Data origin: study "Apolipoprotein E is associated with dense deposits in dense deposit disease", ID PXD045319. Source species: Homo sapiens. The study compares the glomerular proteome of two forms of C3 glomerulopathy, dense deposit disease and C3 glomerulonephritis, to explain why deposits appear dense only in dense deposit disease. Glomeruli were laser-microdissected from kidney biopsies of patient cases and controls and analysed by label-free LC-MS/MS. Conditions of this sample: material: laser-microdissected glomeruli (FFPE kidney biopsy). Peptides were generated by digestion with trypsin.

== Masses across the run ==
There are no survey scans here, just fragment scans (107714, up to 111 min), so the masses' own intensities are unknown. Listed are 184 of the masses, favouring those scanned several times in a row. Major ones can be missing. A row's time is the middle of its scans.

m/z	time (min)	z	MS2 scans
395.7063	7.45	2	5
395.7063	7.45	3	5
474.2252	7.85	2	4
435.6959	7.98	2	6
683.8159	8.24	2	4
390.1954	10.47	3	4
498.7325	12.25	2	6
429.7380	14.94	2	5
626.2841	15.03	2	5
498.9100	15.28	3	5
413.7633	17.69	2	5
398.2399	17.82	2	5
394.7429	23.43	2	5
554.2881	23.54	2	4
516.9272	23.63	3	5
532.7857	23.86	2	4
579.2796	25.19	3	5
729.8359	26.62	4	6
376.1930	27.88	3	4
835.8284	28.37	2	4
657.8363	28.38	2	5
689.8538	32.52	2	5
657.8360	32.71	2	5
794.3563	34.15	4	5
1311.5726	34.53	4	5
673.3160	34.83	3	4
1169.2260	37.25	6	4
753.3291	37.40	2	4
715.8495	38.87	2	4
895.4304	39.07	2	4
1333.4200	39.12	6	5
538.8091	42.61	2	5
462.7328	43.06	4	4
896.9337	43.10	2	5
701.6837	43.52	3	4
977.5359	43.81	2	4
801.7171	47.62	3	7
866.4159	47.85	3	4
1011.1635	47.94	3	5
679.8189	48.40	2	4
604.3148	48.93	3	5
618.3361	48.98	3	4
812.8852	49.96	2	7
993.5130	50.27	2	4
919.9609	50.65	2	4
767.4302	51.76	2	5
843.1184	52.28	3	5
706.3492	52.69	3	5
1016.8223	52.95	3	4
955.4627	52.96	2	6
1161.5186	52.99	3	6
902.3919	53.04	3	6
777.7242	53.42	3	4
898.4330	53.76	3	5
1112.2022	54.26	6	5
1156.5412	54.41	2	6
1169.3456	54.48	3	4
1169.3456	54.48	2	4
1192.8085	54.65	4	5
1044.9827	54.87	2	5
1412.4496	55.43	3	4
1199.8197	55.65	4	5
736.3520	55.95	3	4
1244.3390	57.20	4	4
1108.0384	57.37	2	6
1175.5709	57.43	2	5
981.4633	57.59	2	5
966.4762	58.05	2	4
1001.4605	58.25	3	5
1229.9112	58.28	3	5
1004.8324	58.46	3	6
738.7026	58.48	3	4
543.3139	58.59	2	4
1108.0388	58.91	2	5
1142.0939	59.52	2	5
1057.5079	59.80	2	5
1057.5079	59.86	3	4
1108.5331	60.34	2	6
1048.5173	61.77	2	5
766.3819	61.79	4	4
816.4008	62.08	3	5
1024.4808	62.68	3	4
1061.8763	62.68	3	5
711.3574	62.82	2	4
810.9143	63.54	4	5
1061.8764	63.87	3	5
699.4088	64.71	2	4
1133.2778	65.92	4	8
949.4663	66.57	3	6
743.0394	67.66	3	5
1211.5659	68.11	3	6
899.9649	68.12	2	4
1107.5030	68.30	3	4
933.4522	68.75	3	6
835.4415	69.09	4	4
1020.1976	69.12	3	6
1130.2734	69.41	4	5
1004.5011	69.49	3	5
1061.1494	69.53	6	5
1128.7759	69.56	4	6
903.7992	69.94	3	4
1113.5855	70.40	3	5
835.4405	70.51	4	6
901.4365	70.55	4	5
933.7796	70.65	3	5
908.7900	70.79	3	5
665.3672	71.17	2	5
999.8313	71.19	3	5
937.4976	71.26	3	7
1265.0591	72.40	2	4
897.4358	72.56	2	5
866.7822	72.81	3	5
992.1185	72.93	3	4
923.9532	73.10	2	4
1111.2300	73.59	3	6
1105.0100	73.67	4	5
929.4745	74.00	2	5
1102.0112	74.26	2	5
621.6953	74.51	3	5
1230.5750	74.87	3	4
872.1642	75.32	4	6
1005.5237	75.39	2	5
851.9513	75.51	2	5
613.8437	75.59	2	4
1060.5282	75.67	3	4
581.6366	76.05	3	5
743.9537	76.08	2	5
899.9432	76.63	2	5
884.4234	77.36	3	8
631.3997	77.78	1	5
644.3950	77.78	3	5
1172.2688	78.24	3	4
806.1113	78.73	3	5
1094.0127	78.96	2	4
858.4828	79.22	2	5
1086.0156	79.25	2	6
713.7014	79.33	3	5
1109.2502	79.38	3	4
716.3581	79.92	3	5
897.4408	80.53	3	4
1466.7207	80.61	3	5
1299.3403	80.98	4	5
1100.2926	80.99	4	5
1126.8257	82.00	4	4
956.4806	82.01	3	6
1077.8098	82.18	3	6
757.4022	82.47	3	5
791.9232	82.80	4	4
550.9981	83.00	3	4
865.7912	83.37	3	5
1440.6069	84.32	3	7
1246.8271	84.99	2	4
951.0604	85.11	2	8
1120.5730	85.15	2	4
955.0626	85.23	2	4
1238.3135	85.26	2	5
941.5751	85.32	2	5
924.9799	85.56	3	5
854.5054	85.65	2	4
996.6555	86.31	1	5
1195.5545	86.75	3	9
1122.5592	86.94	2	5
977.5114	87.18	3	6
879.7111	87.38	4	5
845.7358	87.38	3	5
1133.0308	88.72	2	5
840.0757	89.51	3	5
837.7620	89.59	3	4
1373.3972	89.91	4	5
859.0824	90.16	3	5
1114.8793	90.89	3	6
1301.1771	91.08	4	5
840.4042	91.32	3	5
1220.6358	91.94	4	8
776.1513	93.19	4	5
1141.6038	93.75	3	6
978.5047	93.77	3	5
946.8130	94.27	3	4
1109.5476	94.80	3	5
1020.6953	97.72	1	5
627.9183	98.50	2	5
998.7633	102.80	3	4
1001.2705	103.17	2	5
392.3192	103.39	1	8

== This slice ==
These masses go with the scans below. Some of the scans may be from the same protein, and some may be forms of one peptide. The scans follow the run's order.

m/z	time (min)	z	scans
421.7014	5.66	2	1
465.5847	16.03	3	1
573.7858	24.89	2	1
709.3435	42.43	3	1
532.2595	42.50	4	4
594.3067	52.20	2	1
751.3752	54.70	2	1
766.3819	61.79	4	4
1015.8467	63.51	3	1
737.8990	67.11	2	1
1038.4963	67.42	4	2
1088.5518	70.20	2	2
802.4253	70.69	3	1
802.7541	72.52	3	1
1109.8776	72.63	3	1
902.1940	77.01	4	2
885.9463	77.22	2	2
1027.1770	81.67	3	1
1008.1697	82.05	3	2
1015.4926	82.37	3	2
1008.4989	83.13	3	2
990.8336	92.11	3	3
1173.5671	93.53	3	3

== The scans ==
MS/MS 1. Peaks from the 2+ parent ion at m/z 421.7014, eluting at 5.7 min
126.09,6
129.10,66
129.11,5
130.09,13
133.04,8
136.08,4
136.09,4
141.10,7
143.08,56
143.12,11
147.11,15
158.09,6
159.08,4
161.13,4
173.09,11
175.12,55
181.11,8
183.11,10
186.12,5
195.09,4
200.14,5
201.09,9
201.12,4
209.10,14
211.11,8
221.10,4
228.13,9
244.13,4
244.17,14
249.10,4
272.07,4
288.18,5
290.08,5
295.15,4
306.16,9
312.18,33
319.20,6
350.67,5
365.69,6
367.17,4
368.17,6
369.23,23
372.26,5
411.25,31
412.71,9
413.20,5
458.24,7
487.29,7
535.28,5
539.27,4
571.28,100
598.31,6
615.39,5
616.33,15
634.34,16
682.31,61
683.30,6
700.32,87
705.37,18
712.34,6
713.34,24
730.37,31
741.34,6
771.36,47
Annotation: 175.12 y1 +R | 312.18 y2 +H | 411.25 y3 +V | 571.28 y4 +C(cam) | 700.32 y5 +E | 350.67 y5 2+ | 771.36 y6 +A | 143.08 b2 +AA | 158.09 y1-NH3 | 295.15 y2-NH3 | 682.31 y5-H2O | 683.30 y5-NH3 | 244.13 a3 | 173.09 int. AE-CO | 201.09 int. AE | 272.07 int. EC(cam)-H2O | 290.08 int. EC(cam) | 129.11 imm(R) | 133.04 imm(C(cam))
Interpretation: AAEC(cam)VHR, 99%

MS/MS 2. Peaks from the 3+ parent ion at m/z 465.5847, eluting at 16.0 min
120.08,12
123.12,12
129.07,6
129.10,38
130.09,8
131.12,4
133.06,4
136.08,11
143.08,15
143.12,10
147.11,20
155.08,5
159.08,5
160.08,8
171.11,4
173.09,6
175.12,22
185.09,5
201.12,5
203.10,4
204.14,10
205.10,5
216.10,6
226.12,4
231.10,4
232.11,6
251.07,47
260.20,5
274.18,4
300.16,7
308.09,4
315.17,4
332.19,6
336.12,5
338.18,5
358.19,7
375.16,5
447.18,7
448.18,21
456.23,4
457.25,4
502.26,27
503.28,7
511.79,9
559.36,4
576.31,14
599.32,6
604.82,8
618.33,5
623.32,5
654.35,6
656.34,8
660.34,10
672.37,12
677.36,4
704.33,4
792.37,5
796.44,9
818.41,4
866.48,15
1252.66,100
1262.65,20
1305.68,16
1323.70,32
Annotation: 175.12 y1 +R | 502.26 y4 +PTE | 599.32 y5 +P | 300.16 y5 2+ | 656.34 y6 +G | 866.48 y8 +PL | 511.79 y9 2+ +R | 576.31 y10 2+ +E | 1252.66 y11 +T | 1323.70 y12 +A | 143.08 b2 +AA | 796.44 b8 | 503.28 y9-NH3 2+ | 618.33 y11-NH3 2+ | 1305.68 y12-H2O | 226.12 b3-H2O | 143.12 int. LG-CO | 155.08 int. GP | 171.11 int. LG | 173.09 int. AT | 203.10 int. TE-CO | 231.10 int. TE
Interpretation: AATERPLGPPTER, 99%

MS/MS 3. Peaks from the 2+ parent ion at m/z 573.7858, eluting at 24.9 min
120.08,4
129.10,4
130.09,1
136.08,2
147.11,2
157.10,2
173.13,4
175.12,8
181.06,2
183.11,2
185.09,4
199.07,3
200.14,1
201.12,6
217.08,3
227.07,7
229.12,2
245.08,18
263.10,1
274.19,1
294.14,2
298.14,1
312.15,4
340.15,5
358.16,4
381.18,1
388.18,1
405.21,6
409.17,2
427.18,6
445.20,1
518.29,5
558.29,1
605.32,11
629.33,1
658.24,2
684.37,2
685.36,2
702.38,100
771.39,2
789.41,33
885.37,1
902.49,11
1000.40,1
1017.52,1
Annotation: 175.12 y1 +R | 405.21 y3 +TQ(deam) | 518.29 y4 +I | 605.32 y5 +S | 702.38 y6 +P | 789.41 y7 +S | 902.49 y8 +L | 1017.52 y9 +D | 245.08 b2 +ED | 358.16 b3 +L | 445.20 b4 +S | 388.18 y3-NH3 | 684.37 y6-H2O | 227.07 b2-H2O | 340.15 b3-H2O | 427.18 b4-H2O | 217.08 a2 | 157.10 int. SP-CO | 173.13 int. LS-CO | 183.11 int. LS-H2O | 185.09 int. SP | 201.12 int. LS | 229.12 int. DL
Interpretation: EDLSPSITQ(deam)R, 98%

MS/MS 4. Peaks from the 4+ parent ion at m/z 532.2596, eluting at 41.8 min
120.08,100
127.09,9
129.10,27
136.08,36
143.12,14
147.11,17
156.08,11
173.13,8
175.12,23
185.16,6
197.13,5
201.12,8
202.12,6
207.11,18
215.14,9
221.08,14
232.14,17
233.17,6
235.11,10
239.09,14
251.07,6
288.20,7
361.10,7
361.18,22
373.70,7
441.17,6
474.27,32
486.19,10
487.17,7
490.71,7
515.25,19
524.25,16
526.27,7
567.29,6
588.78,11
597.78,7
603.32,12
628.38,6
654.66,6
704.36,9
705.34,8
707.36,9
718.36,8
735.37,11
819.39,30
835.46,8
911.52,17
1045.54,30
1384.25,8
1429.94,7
Annotation: 175.12 y1 +R | 232.14 y2 +G | 361.18 y3 +E | 474.27 y4 +L | 603.32 y5 +E | 704.36 y6 +T | 819.39 y7 +D | 235.11 b2 +FS | 490.71 b9 2+ | 597.78 b11 2+ +LT | 588.78 b11-H2O 2+ | 207.11 a2 | 197.13 int. LT-H2O | 215.14 int. LT | 120.08 imm(F)
Interpretation: FSGIDEHGHLTIDTELEGR, 99%

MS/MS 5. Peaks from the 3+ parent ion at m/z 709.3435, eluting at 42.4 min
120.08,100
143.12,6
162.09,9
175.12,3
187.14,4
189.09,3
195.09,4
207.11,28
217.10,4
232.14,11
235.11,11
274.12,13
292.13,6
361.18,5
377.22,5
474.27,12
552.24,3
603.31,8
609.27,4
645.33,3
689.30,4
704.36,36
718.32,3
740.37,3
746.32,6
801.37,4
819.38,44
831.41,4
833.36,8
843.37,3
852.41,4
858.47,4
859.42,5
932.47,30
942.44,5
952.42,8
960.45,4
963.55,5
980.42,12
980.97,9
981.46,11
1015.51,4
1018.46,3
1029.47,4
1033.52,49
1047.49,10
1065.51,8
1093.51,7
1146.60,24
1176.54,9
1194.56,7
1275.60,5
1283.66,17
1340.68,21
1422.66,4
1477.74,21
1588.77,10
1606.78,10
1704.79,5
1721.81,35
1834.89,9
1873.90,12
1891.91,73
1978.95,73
The same neutral mass as scan 4, in a different charge state. Shared peaks include scan 4's b2, y1, y2, y3, y4, y5, y6 and y7.
Annotation: 175.12 y1 +R | 232.14 y2 +G | 361.18 y3 +E | 474.27 y4 +L | 603.31 y5 +E | 704.36 y6 +T | 819.38 y7 +D | 932.47 y8 +I | 1033.52 y9 +T | 1146.60 y10 +L | 1283.66 y11 +H | 1340.68 y12 +G | 1477.74 y13 +H | 1606.78 y14 +E | 1721.81 y15 +D | 1834.89 y16 +I | 1891.91 y17 +G | 1978.95 y18 +S | 235.11 b2 +FS | 292.13 b3 +G | 980.42 b9 | 1093.51 b10 +L | 1194.56 b11 +T | 1422.66 b13 +ID | 801.37 y7-H2O | 1015.51 y9-H2O | 1588.77 y14-H2O | 1704.79 y15-NH3 | 852.41 y15-H2O 2+ | 1873.90 y17-H2O | 980.97 y18-H2O 2+ | 981.46 y18-NH3 2+ | 217.10 b2-H2O | 274.12 b3-H2O | 1176.54 b11-H2O | 207.11 a2 | 952.42 a9 | 1065.51 a10 | 195.09 int. HG | 120.08 imm(F)
Interpretation: FSGIDEHGHLTIDTELEGR, 99%

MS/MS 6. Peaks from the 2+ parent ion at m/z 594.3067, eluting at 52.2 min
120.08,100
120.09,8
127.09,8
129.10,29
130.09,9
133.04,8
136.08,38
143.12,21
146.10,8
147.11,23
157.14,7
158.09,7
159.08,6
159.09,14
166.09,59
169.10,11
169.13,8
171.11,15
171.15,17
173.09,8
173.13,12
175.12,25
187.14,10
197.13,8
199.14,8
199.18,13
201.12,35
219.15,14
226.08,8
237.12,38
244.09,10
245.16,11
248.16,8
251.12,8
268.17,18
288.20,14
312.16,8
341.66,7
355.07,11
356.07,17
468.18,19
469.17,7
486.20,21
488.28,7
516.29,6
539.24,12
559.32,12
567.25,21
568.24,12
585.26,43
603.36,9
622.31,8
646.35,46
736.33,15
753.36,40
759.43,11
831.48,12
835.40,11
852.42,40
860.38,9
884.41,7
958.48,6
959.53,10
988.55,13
Annotation: 166.09 y1 +F | 237.12 y2 +A | 603.36 y6 | 244.09 b2 +EN | 486.20 b4 +NQ | 585.26 b5 +V | 753.36 b7 +PA | 852.42 b8 +V | 226.08 b2-H2O | 468.18 b4-H2O | 469.17 b4-NH3 | 567.25 b5-H2O | 568.24 b5-NH3 | 736.33 b7-NH3 | 835.40 b8-NH3 | 143.12 int. AV-CO | 169.10 int. PA | 169.13 int. VP-CO | 171.11 int. AV | 171.15 int. VV-CO | 197.13 int. VP | 199.14 int. VV | 268.17 int. VPA | 120.08 imm(F)
Interpretation: ENNQVPAVVAF, 99%

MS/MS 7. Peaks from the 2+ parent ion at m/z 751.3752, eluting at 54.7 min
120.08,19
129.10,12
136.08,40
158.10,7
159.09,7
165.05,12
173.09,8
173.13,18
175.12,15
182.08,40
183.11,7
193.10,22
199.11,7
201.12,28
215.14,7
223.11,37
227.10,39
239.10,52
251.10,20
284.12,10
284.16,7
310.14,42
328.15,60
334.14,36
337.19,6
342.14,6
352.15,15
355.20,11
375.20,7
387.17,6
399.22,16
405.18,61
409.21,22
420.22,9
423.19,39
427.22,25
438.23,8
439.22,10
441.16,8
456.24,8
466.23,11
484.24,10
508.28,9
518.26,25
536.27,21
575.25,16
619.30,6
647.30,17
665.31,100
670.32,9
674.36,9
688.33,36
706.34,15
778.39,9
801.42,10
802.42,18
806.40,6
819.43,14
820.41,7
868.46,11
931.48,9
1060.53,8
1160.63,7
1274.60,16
Annotation: 182.08 y1 +Y | 239.10 y2 +G | 439.22 y4 +TV | 665.31 y6 +PE | 778.39 y7 +I | 251.10 b2 +SY | 352.15 b3 +T | 423.19 b4 +A | 536.27 b5 +I | 647.30 y6-H2O | 334.14 b3-H2O | 405.18 b4-H2O | 518.26 b5-H2O | 706.34 b7-H2O | 819.43 b8-H2O | 223.11 a2 | 508.28 a5 | 173.09 int. TA | 173.13 int. IS-CO | 183.11 int. IS-H2O | 199.11 int. PE-CO | 201.12 int. IS | 215.14 int. TI | 227.10 int. PE | 310.14 int. PET-H2O | 328.15 int. PET | 399.22 int. STIP | 427.22 int. PETV | 484.24 int. PETVG | 136.08 imm(Y)
Interpretation: SYTAISTIPETVGY, 99%

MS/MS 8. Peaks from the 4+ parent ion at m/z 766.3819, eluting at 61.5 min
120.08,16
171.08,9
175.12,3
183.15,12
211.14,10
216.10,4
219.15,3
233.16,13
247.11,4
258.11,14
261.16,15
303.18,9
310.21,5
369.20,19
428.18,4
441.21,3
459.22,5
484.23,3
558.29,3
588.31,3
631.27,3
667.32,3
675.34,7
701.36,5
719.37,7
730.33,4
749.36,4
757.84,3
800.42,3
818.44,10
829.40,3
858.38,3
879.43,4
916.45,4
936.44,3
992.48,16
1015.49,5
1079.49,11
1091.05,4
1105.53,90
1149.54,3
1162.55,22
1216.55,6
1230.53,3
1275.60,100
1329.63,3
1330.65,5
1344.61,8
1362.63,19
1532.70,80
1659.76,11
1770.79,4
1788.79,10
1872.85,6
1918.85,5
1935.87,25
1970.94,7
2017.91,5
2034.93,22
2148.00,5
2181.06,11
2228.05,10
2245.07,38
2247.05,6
Annotation: 175.12 y1 +R | 369.20 y3 +HG | 484.23 y4 +N(deam) | 631.27 y5 +M(ox) | 730.33 y6 +V | 829.40 y7 +V | 1079.49 y9 +SY | 1216.55 y10 +H | 1329.63 y11 +L | 1659.76 y14 +NTD | 1788.79 y15 +E | 1935.87 y16 +F | 2034.93 y17 +V | 2148.00 y18 +I | 2245.07 y19 +P | 261.16 b2 +IF | 719.37 b7 | 818.44 b8 +V | 1015.49 y9-CH4SO | 1770.79 y15-H2O | 1918.85 y16-NH3 | 1970.94 y17-CH4SO | 2017.91 y17-NH3 | 2181.06 y19-CH4SO | 2228.05 y19-NH3 | 701.36 b7-H2O | 800.42 b8-H2O | 233.16 a2 | 310.21 int. VPI | 120.08 imm(F) | 1330.65 y11 M+1
Interpretation: IFVGSSQVPIVFENTDLHSYVVM(ox)N(deam)HGR, 99%

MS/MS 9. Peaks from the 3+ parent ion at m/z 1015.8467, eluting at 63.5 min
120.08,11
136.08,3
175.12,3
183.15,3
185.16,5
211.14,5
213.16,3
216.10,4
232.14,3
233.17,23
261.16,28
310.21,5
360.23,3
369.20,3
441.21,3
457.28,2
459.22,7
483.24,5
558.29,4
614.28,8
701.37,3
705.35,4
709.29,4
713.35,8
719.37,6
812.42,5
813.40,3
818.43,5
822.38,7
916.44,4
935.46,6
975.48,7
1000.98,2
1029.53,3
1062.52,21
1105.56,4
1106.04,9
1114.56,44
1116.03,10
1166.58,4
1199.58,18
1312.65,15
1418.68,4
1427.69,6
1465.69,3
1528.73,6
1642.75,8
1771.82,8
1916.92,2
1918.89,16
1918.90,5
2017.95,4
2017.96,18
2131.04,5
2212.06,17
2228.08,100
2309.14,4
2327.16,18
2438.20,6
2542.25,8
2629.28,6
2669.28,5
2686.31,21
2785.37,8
Relative to scan 8, the neutral mass is about 16.98 Da lighter. Recurring here: scan 8's b2, b7, b8, y1 and y3. Moved by the same mass: that scan's y5 to 614.28, y6 to 713.35, y7 to 812.42, y9 to 1062.52, y10 to 1199.58.
Annotation: 175.12 y1 +R | 232.14 y2 +G | 369.20 y3 +H | 483.24 y4 +N | 614.28 y5 +M | 713.35 y6 +V | 812.42 y7 +V | 975.48 y8 +Y | 1062.52 y9 +S | 1199.58 y10 +H | 1312.65 y11 +L | 1427.69 y12 +D | 1528.73 y13 +T | 1771.82 y15 +EN | 1918.89 y16 +F | 2017.95 y17 +V | 2131.04 y18 +I | 2228.08 y19 +P | 1114.56 y19 2+ | 2327.16 y20 +V | 2542.25 y22 +SQ | 2629.28 y23 +S | 2686.31 y24 +G | 2785.37 y25 +V | 261.16 b2 +IF | 360.23 b3 +V | 719.37 b7 | 818.43 b8 +V | 1106.04 y19-NH3 2+ | 2309.14 y20-H2O | 2438.20 y21-NH3 | 2669.28 y24-NH3 | 701.37 b7-H2O | 233.17 a2 | 183.15 int. PI-CO | 211.14 int. PI | 216.10 int. SQ | 310.21 int. VPI | 457.28 int. PIVF | 120.08 imm(F) | 136.08 imm(Y)
Interpretation: IFVGSSQVPIVFENTDLHSYVVMNHGR, 99%
Likely interfering peptide: VLYDAEISQIHQSVTDTNVILSMDNSR/3 at m/z 1016.84, with 213.16 b2 | 709.29 y6 | 822.38 y7 | 935.46 y8 | 1465.69 y13 | 1916.92 y17

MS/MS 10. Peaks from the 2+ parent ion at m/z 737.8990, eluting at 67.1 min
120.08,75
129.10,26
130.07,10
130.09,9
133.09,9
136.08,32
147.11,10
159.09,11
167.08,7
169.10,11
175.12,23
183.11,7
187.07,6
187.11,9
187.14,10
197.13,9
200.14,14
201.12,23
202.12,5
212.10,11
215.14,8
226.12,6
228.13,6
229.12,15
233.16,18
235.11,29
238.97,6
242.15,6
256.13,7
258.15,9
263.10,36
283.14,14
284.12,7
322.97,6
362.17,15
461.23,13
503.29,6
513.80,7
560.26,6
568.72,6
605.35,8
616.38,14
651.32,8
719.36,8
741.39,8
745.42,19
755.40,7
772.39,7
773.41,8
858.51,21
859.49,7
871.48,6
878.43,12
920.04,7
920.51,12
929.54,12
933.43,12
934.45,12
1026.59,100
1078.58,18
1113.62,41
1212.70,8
Annotation: 175.12 y1 +R | 503.29 y5 | 616.38 y6 +L | 745.42 y7 +E | 858.51 y8 +L | 929.54 y9 +A | 1026.59 y10 +P | 513.80 y10 2+ | 1113.62 y11 +S | 1212.70 y12 +V | 263.10 b2 +DF | 362.17 b3 +V | 235.11 a2 | 169.10 int. PA | 183.11 int. LS-H2O | 187.11 int. VS | 201.12 int. LS | 242.15 int. GAL | 256.13 int. SPA | 258.15 int. LSG | 120.08 imm(F)
Interpretation: DFVSPALELSGALR, 99%

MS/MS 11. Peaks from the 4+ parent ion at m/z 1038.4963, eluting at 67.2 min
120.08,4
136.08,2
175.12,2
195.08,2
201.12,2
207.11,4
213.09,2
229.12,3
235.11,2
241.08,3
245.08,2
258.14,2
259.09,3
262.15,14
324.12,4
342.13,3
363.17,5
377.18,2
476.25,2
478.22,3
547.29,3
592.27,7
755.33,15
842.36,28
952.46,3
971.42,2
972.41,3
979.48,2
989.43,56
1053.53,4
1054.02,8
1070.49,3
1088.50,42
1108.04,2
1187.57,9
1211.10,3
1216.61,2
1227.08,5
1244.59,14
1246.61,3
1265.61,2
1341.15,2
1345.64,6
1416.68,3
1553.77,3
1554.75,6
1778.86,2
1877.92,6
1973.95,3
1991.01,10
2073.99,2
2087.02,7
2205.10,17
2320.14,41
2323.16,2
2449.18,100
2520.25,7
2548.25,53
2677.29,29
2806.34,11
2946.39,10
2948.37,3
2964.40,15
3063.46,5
Annotation: 175.12 y1 +R | 262.15 y2 +S | 377.18 y3 +D | 478.22 y4 +T | 592.27 y5 +N | 755.33 y6 +Y | 842.36 y7 +S | 989.43 y8 +F | 1088.50 y9 +V | 1187.57 y10 +V | 1244.59 y11 +G | 1345.64 y12 +T | 235.11 b2 +SF | 363.17 b3 +Q | 476.25 b4 +L | 547.29 b5 +A | 1416.68 b12 | 1553.77 b13 +H | 1778.86 b15 +PQ | 1877.92 b16 +V | 1991.01 b17 +I | 1053.53 b18 2+ +D | 2205.10 b19 +V | 2320.14 b20 +D | 2449.18 b21 +E | 2548.25 b22 +V | 2677.29 b23 +E | 2806.34 b24 +E | 2964.40 b26 +TG | 3063.46 b27 +V | 971.42 y8-H2O | 972.41 y8-NH3 | 1070.49 y9-H2O | 1265.61 b22-H2O 2+ | 2946.39 b26-H2O | 207.11 a2 | 2520.25 a22 | 201.12 int. VE-CO | 229.12 int. VE | 241.08 int. EE-H2O | 245.08 int. DE | 258.14 int. TGV | 259.09 int. EE | 120.08 imm(F) | 136.08 imm(Y) | 1054.02 b18 2+ M+1
Interpretation: SFQLAVETFHQQHPQVIDVDEVEETGVVFSYNTDSR, 99%

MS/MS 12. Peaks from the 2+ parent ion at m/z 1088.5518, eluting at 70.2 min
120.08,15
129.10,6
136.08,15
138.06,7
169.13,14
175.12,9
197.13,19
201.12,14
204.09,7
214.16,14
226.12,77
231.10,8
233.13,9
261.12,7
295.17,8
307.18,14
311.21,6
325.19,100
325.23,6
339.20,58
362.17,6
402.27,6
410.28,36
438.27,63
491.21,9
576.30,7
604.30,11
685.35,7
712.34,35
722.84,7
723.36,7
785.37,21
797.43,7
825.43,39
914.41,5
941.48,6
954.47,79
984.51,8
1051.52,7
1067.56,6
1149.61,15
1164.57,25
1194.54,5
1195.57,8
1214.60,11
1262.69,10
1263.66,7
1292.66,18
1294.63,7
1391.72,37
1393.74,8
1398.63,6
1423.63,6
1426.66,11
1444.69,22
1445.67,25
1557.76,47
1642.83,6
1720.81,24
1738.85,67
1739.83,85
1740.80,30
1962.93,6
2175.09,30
Annotation: 295.17 y2 +LY | 785.37 y6 | 914.41 y7 +E | 1164.57 y9 +HI | 1738.85 y15 | 197.13 b2 +VP | 325.19 b3 +Q | 438.27 b4 +I | 1149.61 b11 | 1262.69 b12 +I | 1391.72 b13 +E | 941.48 b17 2+ | 1720.81 y15-H2O | 1962.93 y17-NH3 | 307.18 b3-H2O | 169.13 a2 | 410.28 a4 | 339.20 int. PQI | 604.30 int. PYTEL | 120.08 imm(F) | 136.08 imm(Y)
Interpretation: VPQIPFGSSVHIEPYTELY, 90%

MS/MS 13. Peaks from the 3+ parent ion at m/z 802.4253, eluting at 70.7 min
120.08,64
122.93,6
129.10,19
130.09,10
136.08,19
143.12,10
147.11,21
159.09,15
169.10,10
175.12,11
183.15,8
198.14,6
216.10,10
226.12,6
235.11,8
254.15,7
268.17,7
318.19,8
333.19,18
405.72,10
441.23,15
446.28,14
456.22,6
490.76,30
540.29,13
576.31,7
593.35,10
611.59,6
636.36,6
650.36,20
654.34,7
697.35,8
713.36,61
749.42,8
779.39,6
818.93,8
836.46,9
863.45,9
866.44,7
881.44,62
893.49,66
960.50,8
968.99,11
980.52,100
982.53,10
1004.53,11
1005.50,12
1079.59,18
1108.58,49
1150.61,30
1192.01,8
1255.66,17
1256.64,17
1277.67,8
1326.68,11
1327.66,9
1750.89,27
Annotation: 147.11 y1 +K | 333.19 y2 +W | 446.28 y3 +L | 593.35 y4 +F | 650.36 y5 +G | 749.42 y6 +V | 836.46 y7 +S | 893.49 y8 +G | 1108.58 y10 +SQ | 1255.66 y11 +F | 1326.68 y12 +A | 713.36 b6 | 405.72 b7 2+ +P | 881.44 b8 +A | 441.23 b8 2+ | 980.52 b9 +V | 490.76 b9 2+ | 1079.59 b10 +V | 540.29 b10 2+ | 1150.61 b11 +A | 129.10 y1-H2O | 130.09 y1-NH3 | 576.31 y4-NH3 | 1004.53 y9-NH3 | 235.11 b4-NH3 2+ | 863.45 b8-H2O | 169.10 int. PA | 216.10 int. SQ | 456.22 int. NNQV | 120.08 imm(F) | 159.09 imm(W)
Interpretation: KENNQVPAVVAFSQGSVGFLWK, 99%

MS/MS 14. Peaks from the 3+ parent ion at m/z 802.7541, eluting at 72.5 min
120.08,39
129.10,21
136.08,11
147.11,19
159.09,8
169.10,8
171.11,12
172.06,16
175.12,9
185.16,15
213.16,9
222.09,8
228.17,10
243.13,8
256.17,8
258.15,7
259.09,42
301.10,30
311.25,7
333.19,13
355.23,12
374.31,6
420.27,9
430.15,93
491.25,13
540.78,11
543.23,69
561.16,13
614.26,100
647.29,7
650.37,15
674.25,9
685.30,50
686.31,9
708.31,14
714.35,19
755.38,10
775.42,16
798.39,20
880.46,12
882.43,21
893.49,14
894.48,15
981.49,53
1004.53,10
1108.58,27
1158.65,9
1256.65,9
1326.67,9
Annotation: 147.11 y1 +K | 333.19 y2 +W | 650.37 y5 +GFL | 893.49 y8 +GSV | 1108.58 y10 +SQ | 1326.67 y12 +AF | 258.15 b2 +KE | 714.35 b6 | 882.43 b8 +PA | 981.49 b9 +V | 491.25 b9 2+ | 540.78 b10 2+ +V | 129.10 y1-H2O | 1004.53 y9-NH3 | 120.08 imm(F) | 159.09 imm(W)
Interpretation: KENN(deam)QVPAVVAFSQGSVGFLWK, 35%; else KEN(deam)NQVPAVVAFSQGSVGFLWK, 30%; else KENNQ(deam)VPAVVAFSQGSVGFLWK, 20%
The peaks do not settle the modification site.

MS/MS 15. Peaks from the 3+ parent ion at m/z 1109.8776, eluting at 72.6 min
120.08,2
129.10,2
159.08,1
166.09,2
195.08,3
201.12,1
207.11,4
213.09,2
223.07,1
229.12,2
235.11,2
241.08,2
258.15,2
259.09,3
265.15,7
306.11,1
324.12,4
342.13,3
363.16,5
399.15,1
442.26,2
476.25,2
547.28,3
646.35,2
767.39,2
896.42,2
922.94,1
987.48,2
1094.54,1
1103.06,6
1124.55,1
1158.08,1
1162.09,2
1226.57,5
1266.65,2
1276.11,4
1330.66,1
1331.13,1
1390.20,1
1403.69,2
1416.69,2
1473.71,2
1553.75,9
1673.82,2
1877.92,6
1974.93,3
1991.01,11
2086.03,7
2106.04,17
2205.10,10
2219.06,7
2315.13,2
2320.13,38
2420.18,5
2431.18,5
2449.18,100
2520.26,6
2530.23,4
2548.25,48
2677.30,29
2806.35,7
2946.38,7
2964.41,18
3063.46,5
Relative to scan 11, the neutral mass is about 823.35 Da lighter. Recurring here: that scan's b19, b20, b21, b22, b23, b24, b26 and b27. Shifted by that mass: that scan's y8 to 166.09 (y1 here), y9 to 265.15 (y2 here).
Annotation: 166.09 y1 +F | 265.15 y2 +V | 1226.57 y21 2+ | 235.11 b2 +SF | 363.16 b3 +Q | 476.25 b4 +L | 547.28 b5 +A | 646.35 b6 +V | 1416.69 b12 | 1553.75 b13 +H | 1877.92 b16 +PQV | 1991.01 b17 +I | 2106.04 b18 +D | 2205.10 b19 +V | 1103.06 b19 2+ | 2320.13 b20 +D | 2449.18 b21 +E | 2548.25 b22 +V | 2677.30 b23 +E | 2806.35 b24 +E | 1403.69 b24 2+ | 2964.41 b26 +TG | 3063.46 b27 +V | 987.48 b17-NH3 2+ | 1094.54 b19-NH3 2+ | 2431.18 b21-H2O | 2530.23 b22-H2O | 2946.38 b26-H2O | 1473.71 b26-H2O 2+ | 207.11 a2 | 2520.26 a22 | 159.08 int. TG | 201.12 int. VE-CO | 229.12 int. VE | 241.08 int. EE-H2O | 258.15 int. TGV | 259.09 int. EE | 120.08 imm(F)
Interpretation: SFQLAVETFHQQHPQVIDVDEVEETGVVF, 99%

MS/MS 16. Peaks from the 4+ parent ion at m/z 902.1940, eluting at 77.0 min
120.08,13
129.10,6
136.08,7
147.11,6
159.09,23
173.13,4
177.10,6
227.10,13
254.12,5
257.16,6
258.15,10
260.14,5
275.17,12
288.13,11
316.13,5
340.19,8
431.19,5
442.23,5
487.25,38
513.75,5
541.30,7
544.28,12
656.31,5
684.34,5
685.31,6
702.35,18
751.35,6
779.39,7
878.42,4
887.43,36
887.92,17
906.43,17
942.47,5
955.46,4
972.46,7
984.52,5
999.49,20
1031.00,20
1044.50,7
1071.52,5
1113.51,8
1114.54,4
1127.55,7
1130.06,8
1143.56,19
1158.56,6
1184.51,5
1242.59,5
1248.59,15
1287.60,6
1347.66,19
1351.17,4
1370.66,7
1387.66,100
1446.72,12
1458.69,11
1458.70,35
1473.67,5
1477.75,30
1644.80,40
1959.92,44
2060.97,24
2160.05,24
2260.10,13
Annotation: 147.11 y1 +K | 275.17 y2 +Q | 487.25 y4 +PD | 942.47 y8 | 999.49 y9 +G | 1127.55 y10 +Q | 1387.66 y12 +PY | 1458.70 y13 +A | 779.39 y14 2+ +V | 1644.80 y15 +S | 887.43 y16 2+ +E | 1959.92 y17 +W | 2060.97 y18 +T | 1031.00 y18 2+ | 2160.05 y19 +V | 1130.06 y20 2+ +V | 431.19 b4 | 544.28 b5 +I | 906.43 b8 +SFQ | 1248.59 b12 | 1347.66 b13 +V | 1446.72 b14 +V | 129.10 y1-H2O | 257.16 y2-H2O | 258.15 y2-NH3 | 878.42 y16-H2O 2+ | 1071.52 y19-H2O 2+ | 177.10 a2 | 227.10 int. PE | 260.14 int. TW-CO | 288.13 int. TW | 316.13 int. WE | 340.19 int. PEI | 442.23 int. PSSAV | 541.30 int. PSSAVV | 702.35 int. PEISFQ | 120.08 imm(F) | 136.08 imm(Y) | 159.09 imm(W)
Interpretation: GFPEISFQPSSAVVVTWESVAPYQGPSRDPDQK, 99%

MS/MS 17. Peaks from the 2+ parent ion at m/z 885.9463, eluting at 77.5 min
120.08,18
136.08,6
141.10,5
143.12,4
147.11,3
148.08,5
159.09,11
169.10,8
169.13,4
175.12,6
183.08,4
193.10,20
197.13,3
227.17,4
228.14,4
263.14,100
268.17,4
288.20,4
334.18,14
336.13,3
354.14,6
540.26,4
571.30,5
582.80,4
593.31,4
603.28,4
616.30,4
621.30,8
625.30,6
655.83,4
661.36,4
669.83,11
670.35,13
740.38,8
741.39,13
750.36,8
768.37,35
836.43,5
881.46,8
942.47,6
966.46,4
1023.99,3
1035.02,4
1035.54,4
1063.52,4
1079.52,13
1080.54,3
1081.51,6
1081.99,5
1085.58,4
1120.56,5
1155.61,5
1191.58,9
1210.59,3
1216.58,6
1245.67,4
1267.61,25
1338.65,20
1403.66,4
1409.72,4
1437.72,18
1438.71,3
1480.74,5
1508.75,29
Annotation: 263.14 y2 +PF | 334.18 y3 +A | 354.14 b3 +ESH | 621.30 b6 +PGL | 768.37 b7 +F | 1063.52 b10 +PPT | 1210.59 b11 +F | 1267.61 b12 +G | 1338.65 b13 +A | 669.83 b13 2+ | 1437.72 b14 +V | 1508.75 b15 +A | 148.08 y1-H2O | 1245.67 y12-H2O | 336.13 b3-H2O | 603.28 b6-H2O | 750.36 b7-H2O | 625.30 b12-H2O 2+ | 593.31 a6 | 740.38 a7 | 1409.72 a14 | 141.10 int. AP-CO | 169.10 int. AP | 228.14 int. GAV | 268.17 int. PGL | 120.08 imm(F)
Interpretation: ESHPGLFPPTFGAVAPF, 99%

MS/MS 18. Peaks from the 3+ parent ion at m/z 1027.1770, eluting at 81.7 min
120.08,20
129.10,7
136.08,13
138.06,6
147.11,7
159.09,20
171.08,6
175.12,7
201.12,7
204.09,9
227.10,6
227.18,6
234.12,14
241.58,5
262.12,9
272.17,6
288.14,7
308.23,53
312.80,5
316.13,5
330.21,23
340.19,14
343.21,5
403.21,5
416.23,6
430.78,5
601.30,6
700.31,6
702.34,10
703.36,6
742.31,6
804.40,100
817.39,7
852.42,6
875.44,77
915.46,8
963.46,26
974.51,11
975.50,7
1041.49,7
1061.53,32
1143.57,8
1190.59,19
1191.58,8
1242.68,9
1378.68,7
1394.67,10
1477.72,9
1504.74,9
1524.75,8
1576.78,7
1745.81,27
Annotation: 175.12 y1 +R | 416.23 y4 +GPS | 804.40 y7 +PYQ | 875.44 y8 +A | 974.51 y9 +V | 1061.53 y10 +S | 1190.59 y11 +E | 1477.72 y13 +TW | 1576.78 y14 +V | 262.12 b2 +(cam)-GF | 601.30 b5 +PEI | 963.46 b8 +SFQ | 817.39 b7-H2O | 234.12 a2 | 201.12 int. IS | 227.10 int. PE | 288.14 int. TW | 316.13 int. WE | 340.19 int. PEI | 702.34 int. PEISFQ | 120.08 imm(F) | 136.08 imm(Y) | 159.09 imm(W)
Interpretation: (cam)-GFPEISFQPSSAVVVTWESVAPYQGPSR, 35%

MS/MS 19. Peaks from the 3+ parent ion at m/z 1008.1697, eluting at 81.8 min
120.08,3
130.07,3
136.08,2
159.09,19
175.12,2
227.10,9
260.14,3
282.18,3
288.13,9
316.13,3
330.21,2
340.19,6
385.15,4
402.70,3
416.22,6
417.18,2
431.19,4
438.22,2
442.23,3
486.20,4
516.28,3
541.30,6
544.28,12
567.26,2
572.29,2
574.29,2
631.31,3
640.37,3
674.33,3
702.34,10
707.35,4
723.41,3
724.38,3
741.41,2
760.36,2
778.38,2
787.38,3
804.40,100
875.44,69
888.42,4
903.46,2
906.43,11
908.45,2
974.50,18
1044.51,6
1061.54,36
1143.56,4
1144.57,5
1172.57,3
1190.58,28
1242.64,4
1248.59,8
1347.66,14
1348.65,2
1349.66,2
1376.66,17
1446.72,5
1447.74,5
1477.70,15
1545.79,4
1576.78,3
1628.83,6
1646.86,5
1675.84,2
Against scan 16, this peptide measures about 583.26 Da lighter. Recurring here: that scan's b4, b5, b8, b12, b13 and b14. Moved by the same mass: that scan's y9 to 416.22 (y4 here), y12 to 804.40 (y7 here), y13 to 875.44 (y8 here), y15 to 1061.54 (y10 here), y17 to 1376.66 (y12 here).
Annotation: 175.12 y1 +R | 416.22 y4 +GPS | 707.35 y6 +YQ | 804.40 y7 +P | 402.70 y7 2+ | 875.44 y8 +A | 438.22 y8 2+ | 974.50 y9 +V | 1061.54 y10 +S | 1190.58 y11 +E | 1376.66 y12 +W | 1477.70 y13 +T | 1576.78 y14 +V | 1675.84 y15 +V | 431.19 b4 | 544.28 b5 +I | 631.31 b6 +S | 778.38 b7 +F | 906.43 b8 +Q | 1248.59 b12 | 1347.66 b13 +V | 1446.72 b14 +V | 1545.79 b15 +V | 1646.86 b16 +T | 787.38 y7-NH3 | 1044.51 y10-NH3 | 1172.57 y11-H2O | 760.36 b7-H2O | 888.42 b8-H2O | 1628.83 b16-H2O | 516.28 a5 | 227.10 int. PE | 260.14 int. TW-CO | 288.13 int. TW | 316.13 int. WE | 340.19 int. PEI | 417.18 int. TWE | 442.23 int. PSSAV | 541.30 int. PSSAVV | 574.29 int. PEISF | 702.34 int. PEISFQ | 120.08 imm(F) | 136.08 imm(Y) | 159.09 imm(W)
Interpretation: GFPEISFQPSSAVVVTWESVAPYQGPSR, 99%

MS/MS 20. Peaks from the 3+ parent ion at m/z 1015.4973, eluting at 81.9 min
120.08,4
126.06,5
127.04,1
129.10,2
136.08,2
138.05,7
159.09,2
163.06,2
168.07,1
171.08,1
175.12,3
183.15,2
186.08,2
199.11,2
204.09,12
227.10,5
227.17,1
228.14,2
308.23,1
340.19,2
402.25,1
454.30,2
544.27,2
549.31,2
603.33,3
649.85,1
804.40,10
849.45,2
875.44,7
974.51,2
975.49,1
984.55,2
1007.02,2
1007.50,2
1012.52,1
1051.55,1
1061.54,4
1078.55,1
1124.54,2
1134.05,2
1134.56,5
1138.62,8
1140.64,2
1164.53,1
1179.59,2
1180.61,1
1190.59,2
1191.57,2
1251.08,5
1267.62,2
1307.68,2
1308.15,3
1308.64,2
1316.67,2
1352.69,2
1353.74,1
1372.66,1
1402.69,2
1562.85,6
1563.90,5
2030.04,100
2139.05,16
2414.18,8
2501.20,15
Annotation: 175.12 y1 +R | 804.40 y7 | 875.44 y8 +A | 974.51 y9 +V | 1061.54 y10 +S | 2139.05 y20 | 1134.05 y21 2+ +Q | 2414.18 y22 +F | 544.27 b5 | 2501.20 b23 | 340.19 int. PEI | 120.08 imm(F) | 136.08 imm(Y) | 159.09 imm(W)
Interpretation: GFPEISFQPSSAVVVTWESVAPYQGPSR with a sodium ion in place of a proton (+21.982 Da) (unlocalised), 40%

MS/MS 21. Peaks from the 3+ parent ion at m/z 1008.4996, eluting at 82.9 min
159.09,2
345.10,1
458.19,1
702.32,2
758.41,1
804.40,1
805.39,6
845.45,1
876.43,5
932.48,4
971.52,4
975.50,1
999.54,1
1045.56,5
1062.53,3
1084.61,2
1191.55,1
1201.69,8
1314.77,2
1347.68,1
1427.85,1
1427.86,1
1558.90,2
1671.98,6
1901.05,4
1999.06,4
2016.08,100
Against scan 19, the neutral mass is about 0.99 Da heavier. Recurring here: scan 19's b13. Shifted by that mass: that scan's y7 to 805.39, y8 to 876.43, y9 to 975.50, y10 to 1062.53.
Annotation: 805.39 y7 | 876.43 y8 +A | 975.50 y9 +V | 1062.53 y10 +S | 1347.68 b13 | 159.09 imm(W)
Interpretation: GFPEISFQPSSAVVVTWESVAPYQ(deam)GPSR, 50%

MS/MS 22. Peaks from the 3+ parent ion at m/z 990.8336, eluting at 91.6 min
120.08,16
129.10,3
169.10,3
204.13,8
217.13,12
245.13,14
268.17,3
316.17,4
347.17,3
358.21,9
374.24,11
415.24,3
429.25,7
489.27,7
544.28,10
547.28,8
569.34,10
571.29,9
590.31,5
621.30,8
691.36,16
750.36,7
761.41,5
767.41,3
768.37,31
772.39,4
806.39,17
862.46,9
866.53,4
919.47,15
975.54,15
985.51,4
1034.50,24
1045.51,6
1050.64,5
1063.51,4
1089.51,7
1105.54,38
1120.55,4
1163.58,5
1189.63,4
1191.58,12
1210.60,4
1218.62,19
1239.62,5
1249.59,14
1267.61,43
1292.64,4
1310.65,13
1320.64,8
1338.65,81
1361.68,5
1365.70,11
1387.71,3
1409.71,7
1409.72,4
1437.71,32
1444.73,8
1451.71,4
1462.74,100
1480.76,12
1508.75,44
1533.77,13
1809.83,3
Against scan 17, this peptide measures about 1199.60 Da heavier. The peaks in common include scan 17's b6, b7, b10, b11, b12, b13, b14 and b15. Moved by the same mass: scan 17's y2 to 1462.74 (y14 here), y3 to 1533.77 (y15 here).
Annotation: 204.13 y2 +GK | 374.24 y4 +GL | 489.27 y5 +D | 590.31 y6 +T | 691.36 y7 +T | 806.39 y8 +D | 919.47 y9 +L | 1034.50 y10 +D | 1105.54 y11 +A | 1218.62 y12 +L | 1365.70 y13 +F | 1462.74 y14 +P | 1533.77 y15 +A | 621.30 b6 | 768.37 b7 +F | 1063.51 b10 +PPT | 1210.60 b11 +F | 1267.61 b12 +G | 1338.65 b13 +A | 1437.71 b14 +V | 1508.75 b15 +A | 129.10 y1-H2O | 1444.73 y14-H2O | 750.36 b7-H2O | 1045.51 b10-H2O | 1249.59 b12-H2O | 1320.64 b13-H2O | 1239.62 a12 | 1310.65 a13 | 1409.72 a14 | 1480.76 a15 | 169.10 int. AP | 217.13 int. FP-CO | 245.13 int. FP | 268.17 int. PGL | 316.17 int. APF | 358.21 int. LFP | 415.24 int. PGLF | 429.25 int. APFL | 544.28 int. PFLAD | 571.29 int. PPTFGA | 120.08 imm(F)
Interpretation: ESHPGLFPPTFGAVAPFLADLDTTDGLGK, 99%

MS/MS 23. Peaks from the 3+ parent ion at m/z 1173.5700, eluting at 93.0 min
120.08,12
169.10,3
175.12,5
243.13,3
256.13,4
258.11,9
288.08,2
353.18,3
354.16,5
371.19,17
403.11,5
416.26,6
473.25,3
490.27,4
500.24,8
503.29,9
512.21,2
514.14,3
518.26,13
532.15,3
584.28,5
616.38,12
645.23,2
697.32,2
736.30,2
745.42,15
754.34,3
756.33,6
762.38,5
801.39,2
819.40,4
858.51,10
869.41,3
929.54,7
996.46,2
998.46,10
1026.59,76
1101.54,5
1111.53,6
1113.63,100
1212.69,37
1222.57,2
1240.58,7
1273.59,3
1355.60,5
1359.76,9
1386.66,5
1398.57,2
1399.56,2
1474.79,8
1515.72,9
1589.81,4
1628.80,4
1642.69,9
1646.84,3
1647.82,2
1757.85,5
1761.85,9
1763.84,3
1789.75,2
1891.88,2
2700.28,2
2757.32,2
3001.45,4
Relative to scan 10, this peptide measures about 2043.90 Da heavier. The peaks in common include that scan's y5, y6, y7, y8, y9, y10, y11 and y12.
Annotation: 175.12 y1 +R | 416.26 y4 +GAL | 503.29 y5 +S | 616.38 y6 +L | 745.42 y7 +E | 858.51 y8 +L | 929.54 y9 +A | 1026.59 y10 +P | 1113.63 y11 +S | 1212.69 y12 +V | 1359.76 y13 +F | 1474.79 y14 +D | 1589.81 y15 +D | 1646.84 y16 +G | 1761.85 y17 +D | 2700.28 y26 | 2757.32 y27 +G | 3001.45 y29 +PF | 258.11 b2 +QE | 371.19 b3 +L | 518.26 b4 +F | 762.38 b6 +PF | 819.40 b7 +G | 1101.54 b10 +PGQ | 1273.59 b12 +GD | 1386.66 b13 +L | 1515.72 b14 +E | 1628.80 b15 +L | 1757.85 b16 +E | 353.18 b3-H2O | 354.16 b3-NH3 | 500.24 b4-H2O | 801.39 b7-H2O | 490.27 a4 | 169.10 int. PA | 243.13 int. EL | 256.13 int. SPA | 288.08 int. DGD | 403.11 int. DGDD | 584.28 int. PFGPGQ | 120.08 imm(F)
Interpretation: QELFPFGPGQGDLELEDGDDFVSPALELSGALR, 99%

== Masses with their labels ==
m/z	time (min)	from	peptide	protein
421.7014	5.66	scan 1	AAEC(cam)VHR	NID1
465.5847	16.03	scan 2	AATERPLGPPTER	NID1
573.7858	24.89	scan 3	EDLSPSITQ(deam)R	NID1
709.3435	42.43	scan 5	FSGIDEHGHLTIDTELEGR	NID1
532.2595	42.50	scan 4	FSGIDEHGHLTIDTELEGR	NID1
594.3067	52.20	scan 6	ENNQVPAVVAF	NID1
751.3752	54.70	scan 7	SYTAISTIPETVGY	NID1
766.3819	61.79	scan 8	IFVGSSQVPIVFENTDLHSYVVM(ox)N(deam)HGR	NID1
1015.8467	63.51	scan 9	IFVGSSQVPIVFENTDLHSYVVMNHGR	NID1
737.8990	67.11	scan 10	DFVSPALELSGALR	NID1
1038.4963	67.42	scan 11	SFQLAVETFHQQHPQVIDVDEVEETGVVFSYNTDSR	NID1
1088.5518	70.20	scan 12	VPQIPFGSSVHIEPYTELY	NID1
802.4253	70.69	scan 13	KENNQVPAVVAFSQGSVGFLWK	NID1
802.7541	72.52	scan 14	KENN(deam)QVPAVVAFSQGSVGFLWK (site uncertain)	NID1
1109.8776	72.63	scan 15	SFQLAVETFHQQHPQVIDVDEVEETGVVF	NID1
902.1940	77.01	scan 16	GFPEISFQPSSAVVVTWESVAPYQGPSRDPDQK	NID1
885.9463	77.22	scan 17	ESHPGLFPPTFGAVAPF	NID1
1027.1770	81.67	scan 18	(cam)-GFPEISFQPSSAVVVTWESVAPYQGPSR (only a guess)	NID1, if the peptide is right
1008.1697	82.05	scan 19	GFPEISFQPSSAVVVTWESVAPYQGPSR	NID1
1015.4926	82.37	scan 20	GFPEISFQPSSAVVVTWESVAPYQGPSR plus a sodium ion in place of a proton (+21.982 Da), site not determined (only a guess)	NID1, if the peptide is right
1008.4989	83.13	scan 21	GFPEISFQPSSAVVVTWESVAPYQ(deam)GPSR (uncertain)	NID1, if the peptide is right
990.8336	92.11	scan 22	ESHPGLFPPTFGAVAPFLADLDTTDGLGK	NID1
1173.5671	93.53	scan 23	QELFPFGPGQGDLELEDGDDFVSPALELSGALR	NID1

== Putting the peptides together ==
- Scans 1, 2, 3, 4, 5, 6, 7, 8, 9, 10, 11, 12, 13, 14, 15, 16, 17, 19, 22 and 23: 17 peptides of Nidogen-1 (NID1, P14543). These scans cover residues 32-64, 91-119, 124-173, 210-231, 337-349, 352-387, 442-482 and 537-574 of its 1247 residues. Scans 18, 20 and 21 may belong here too.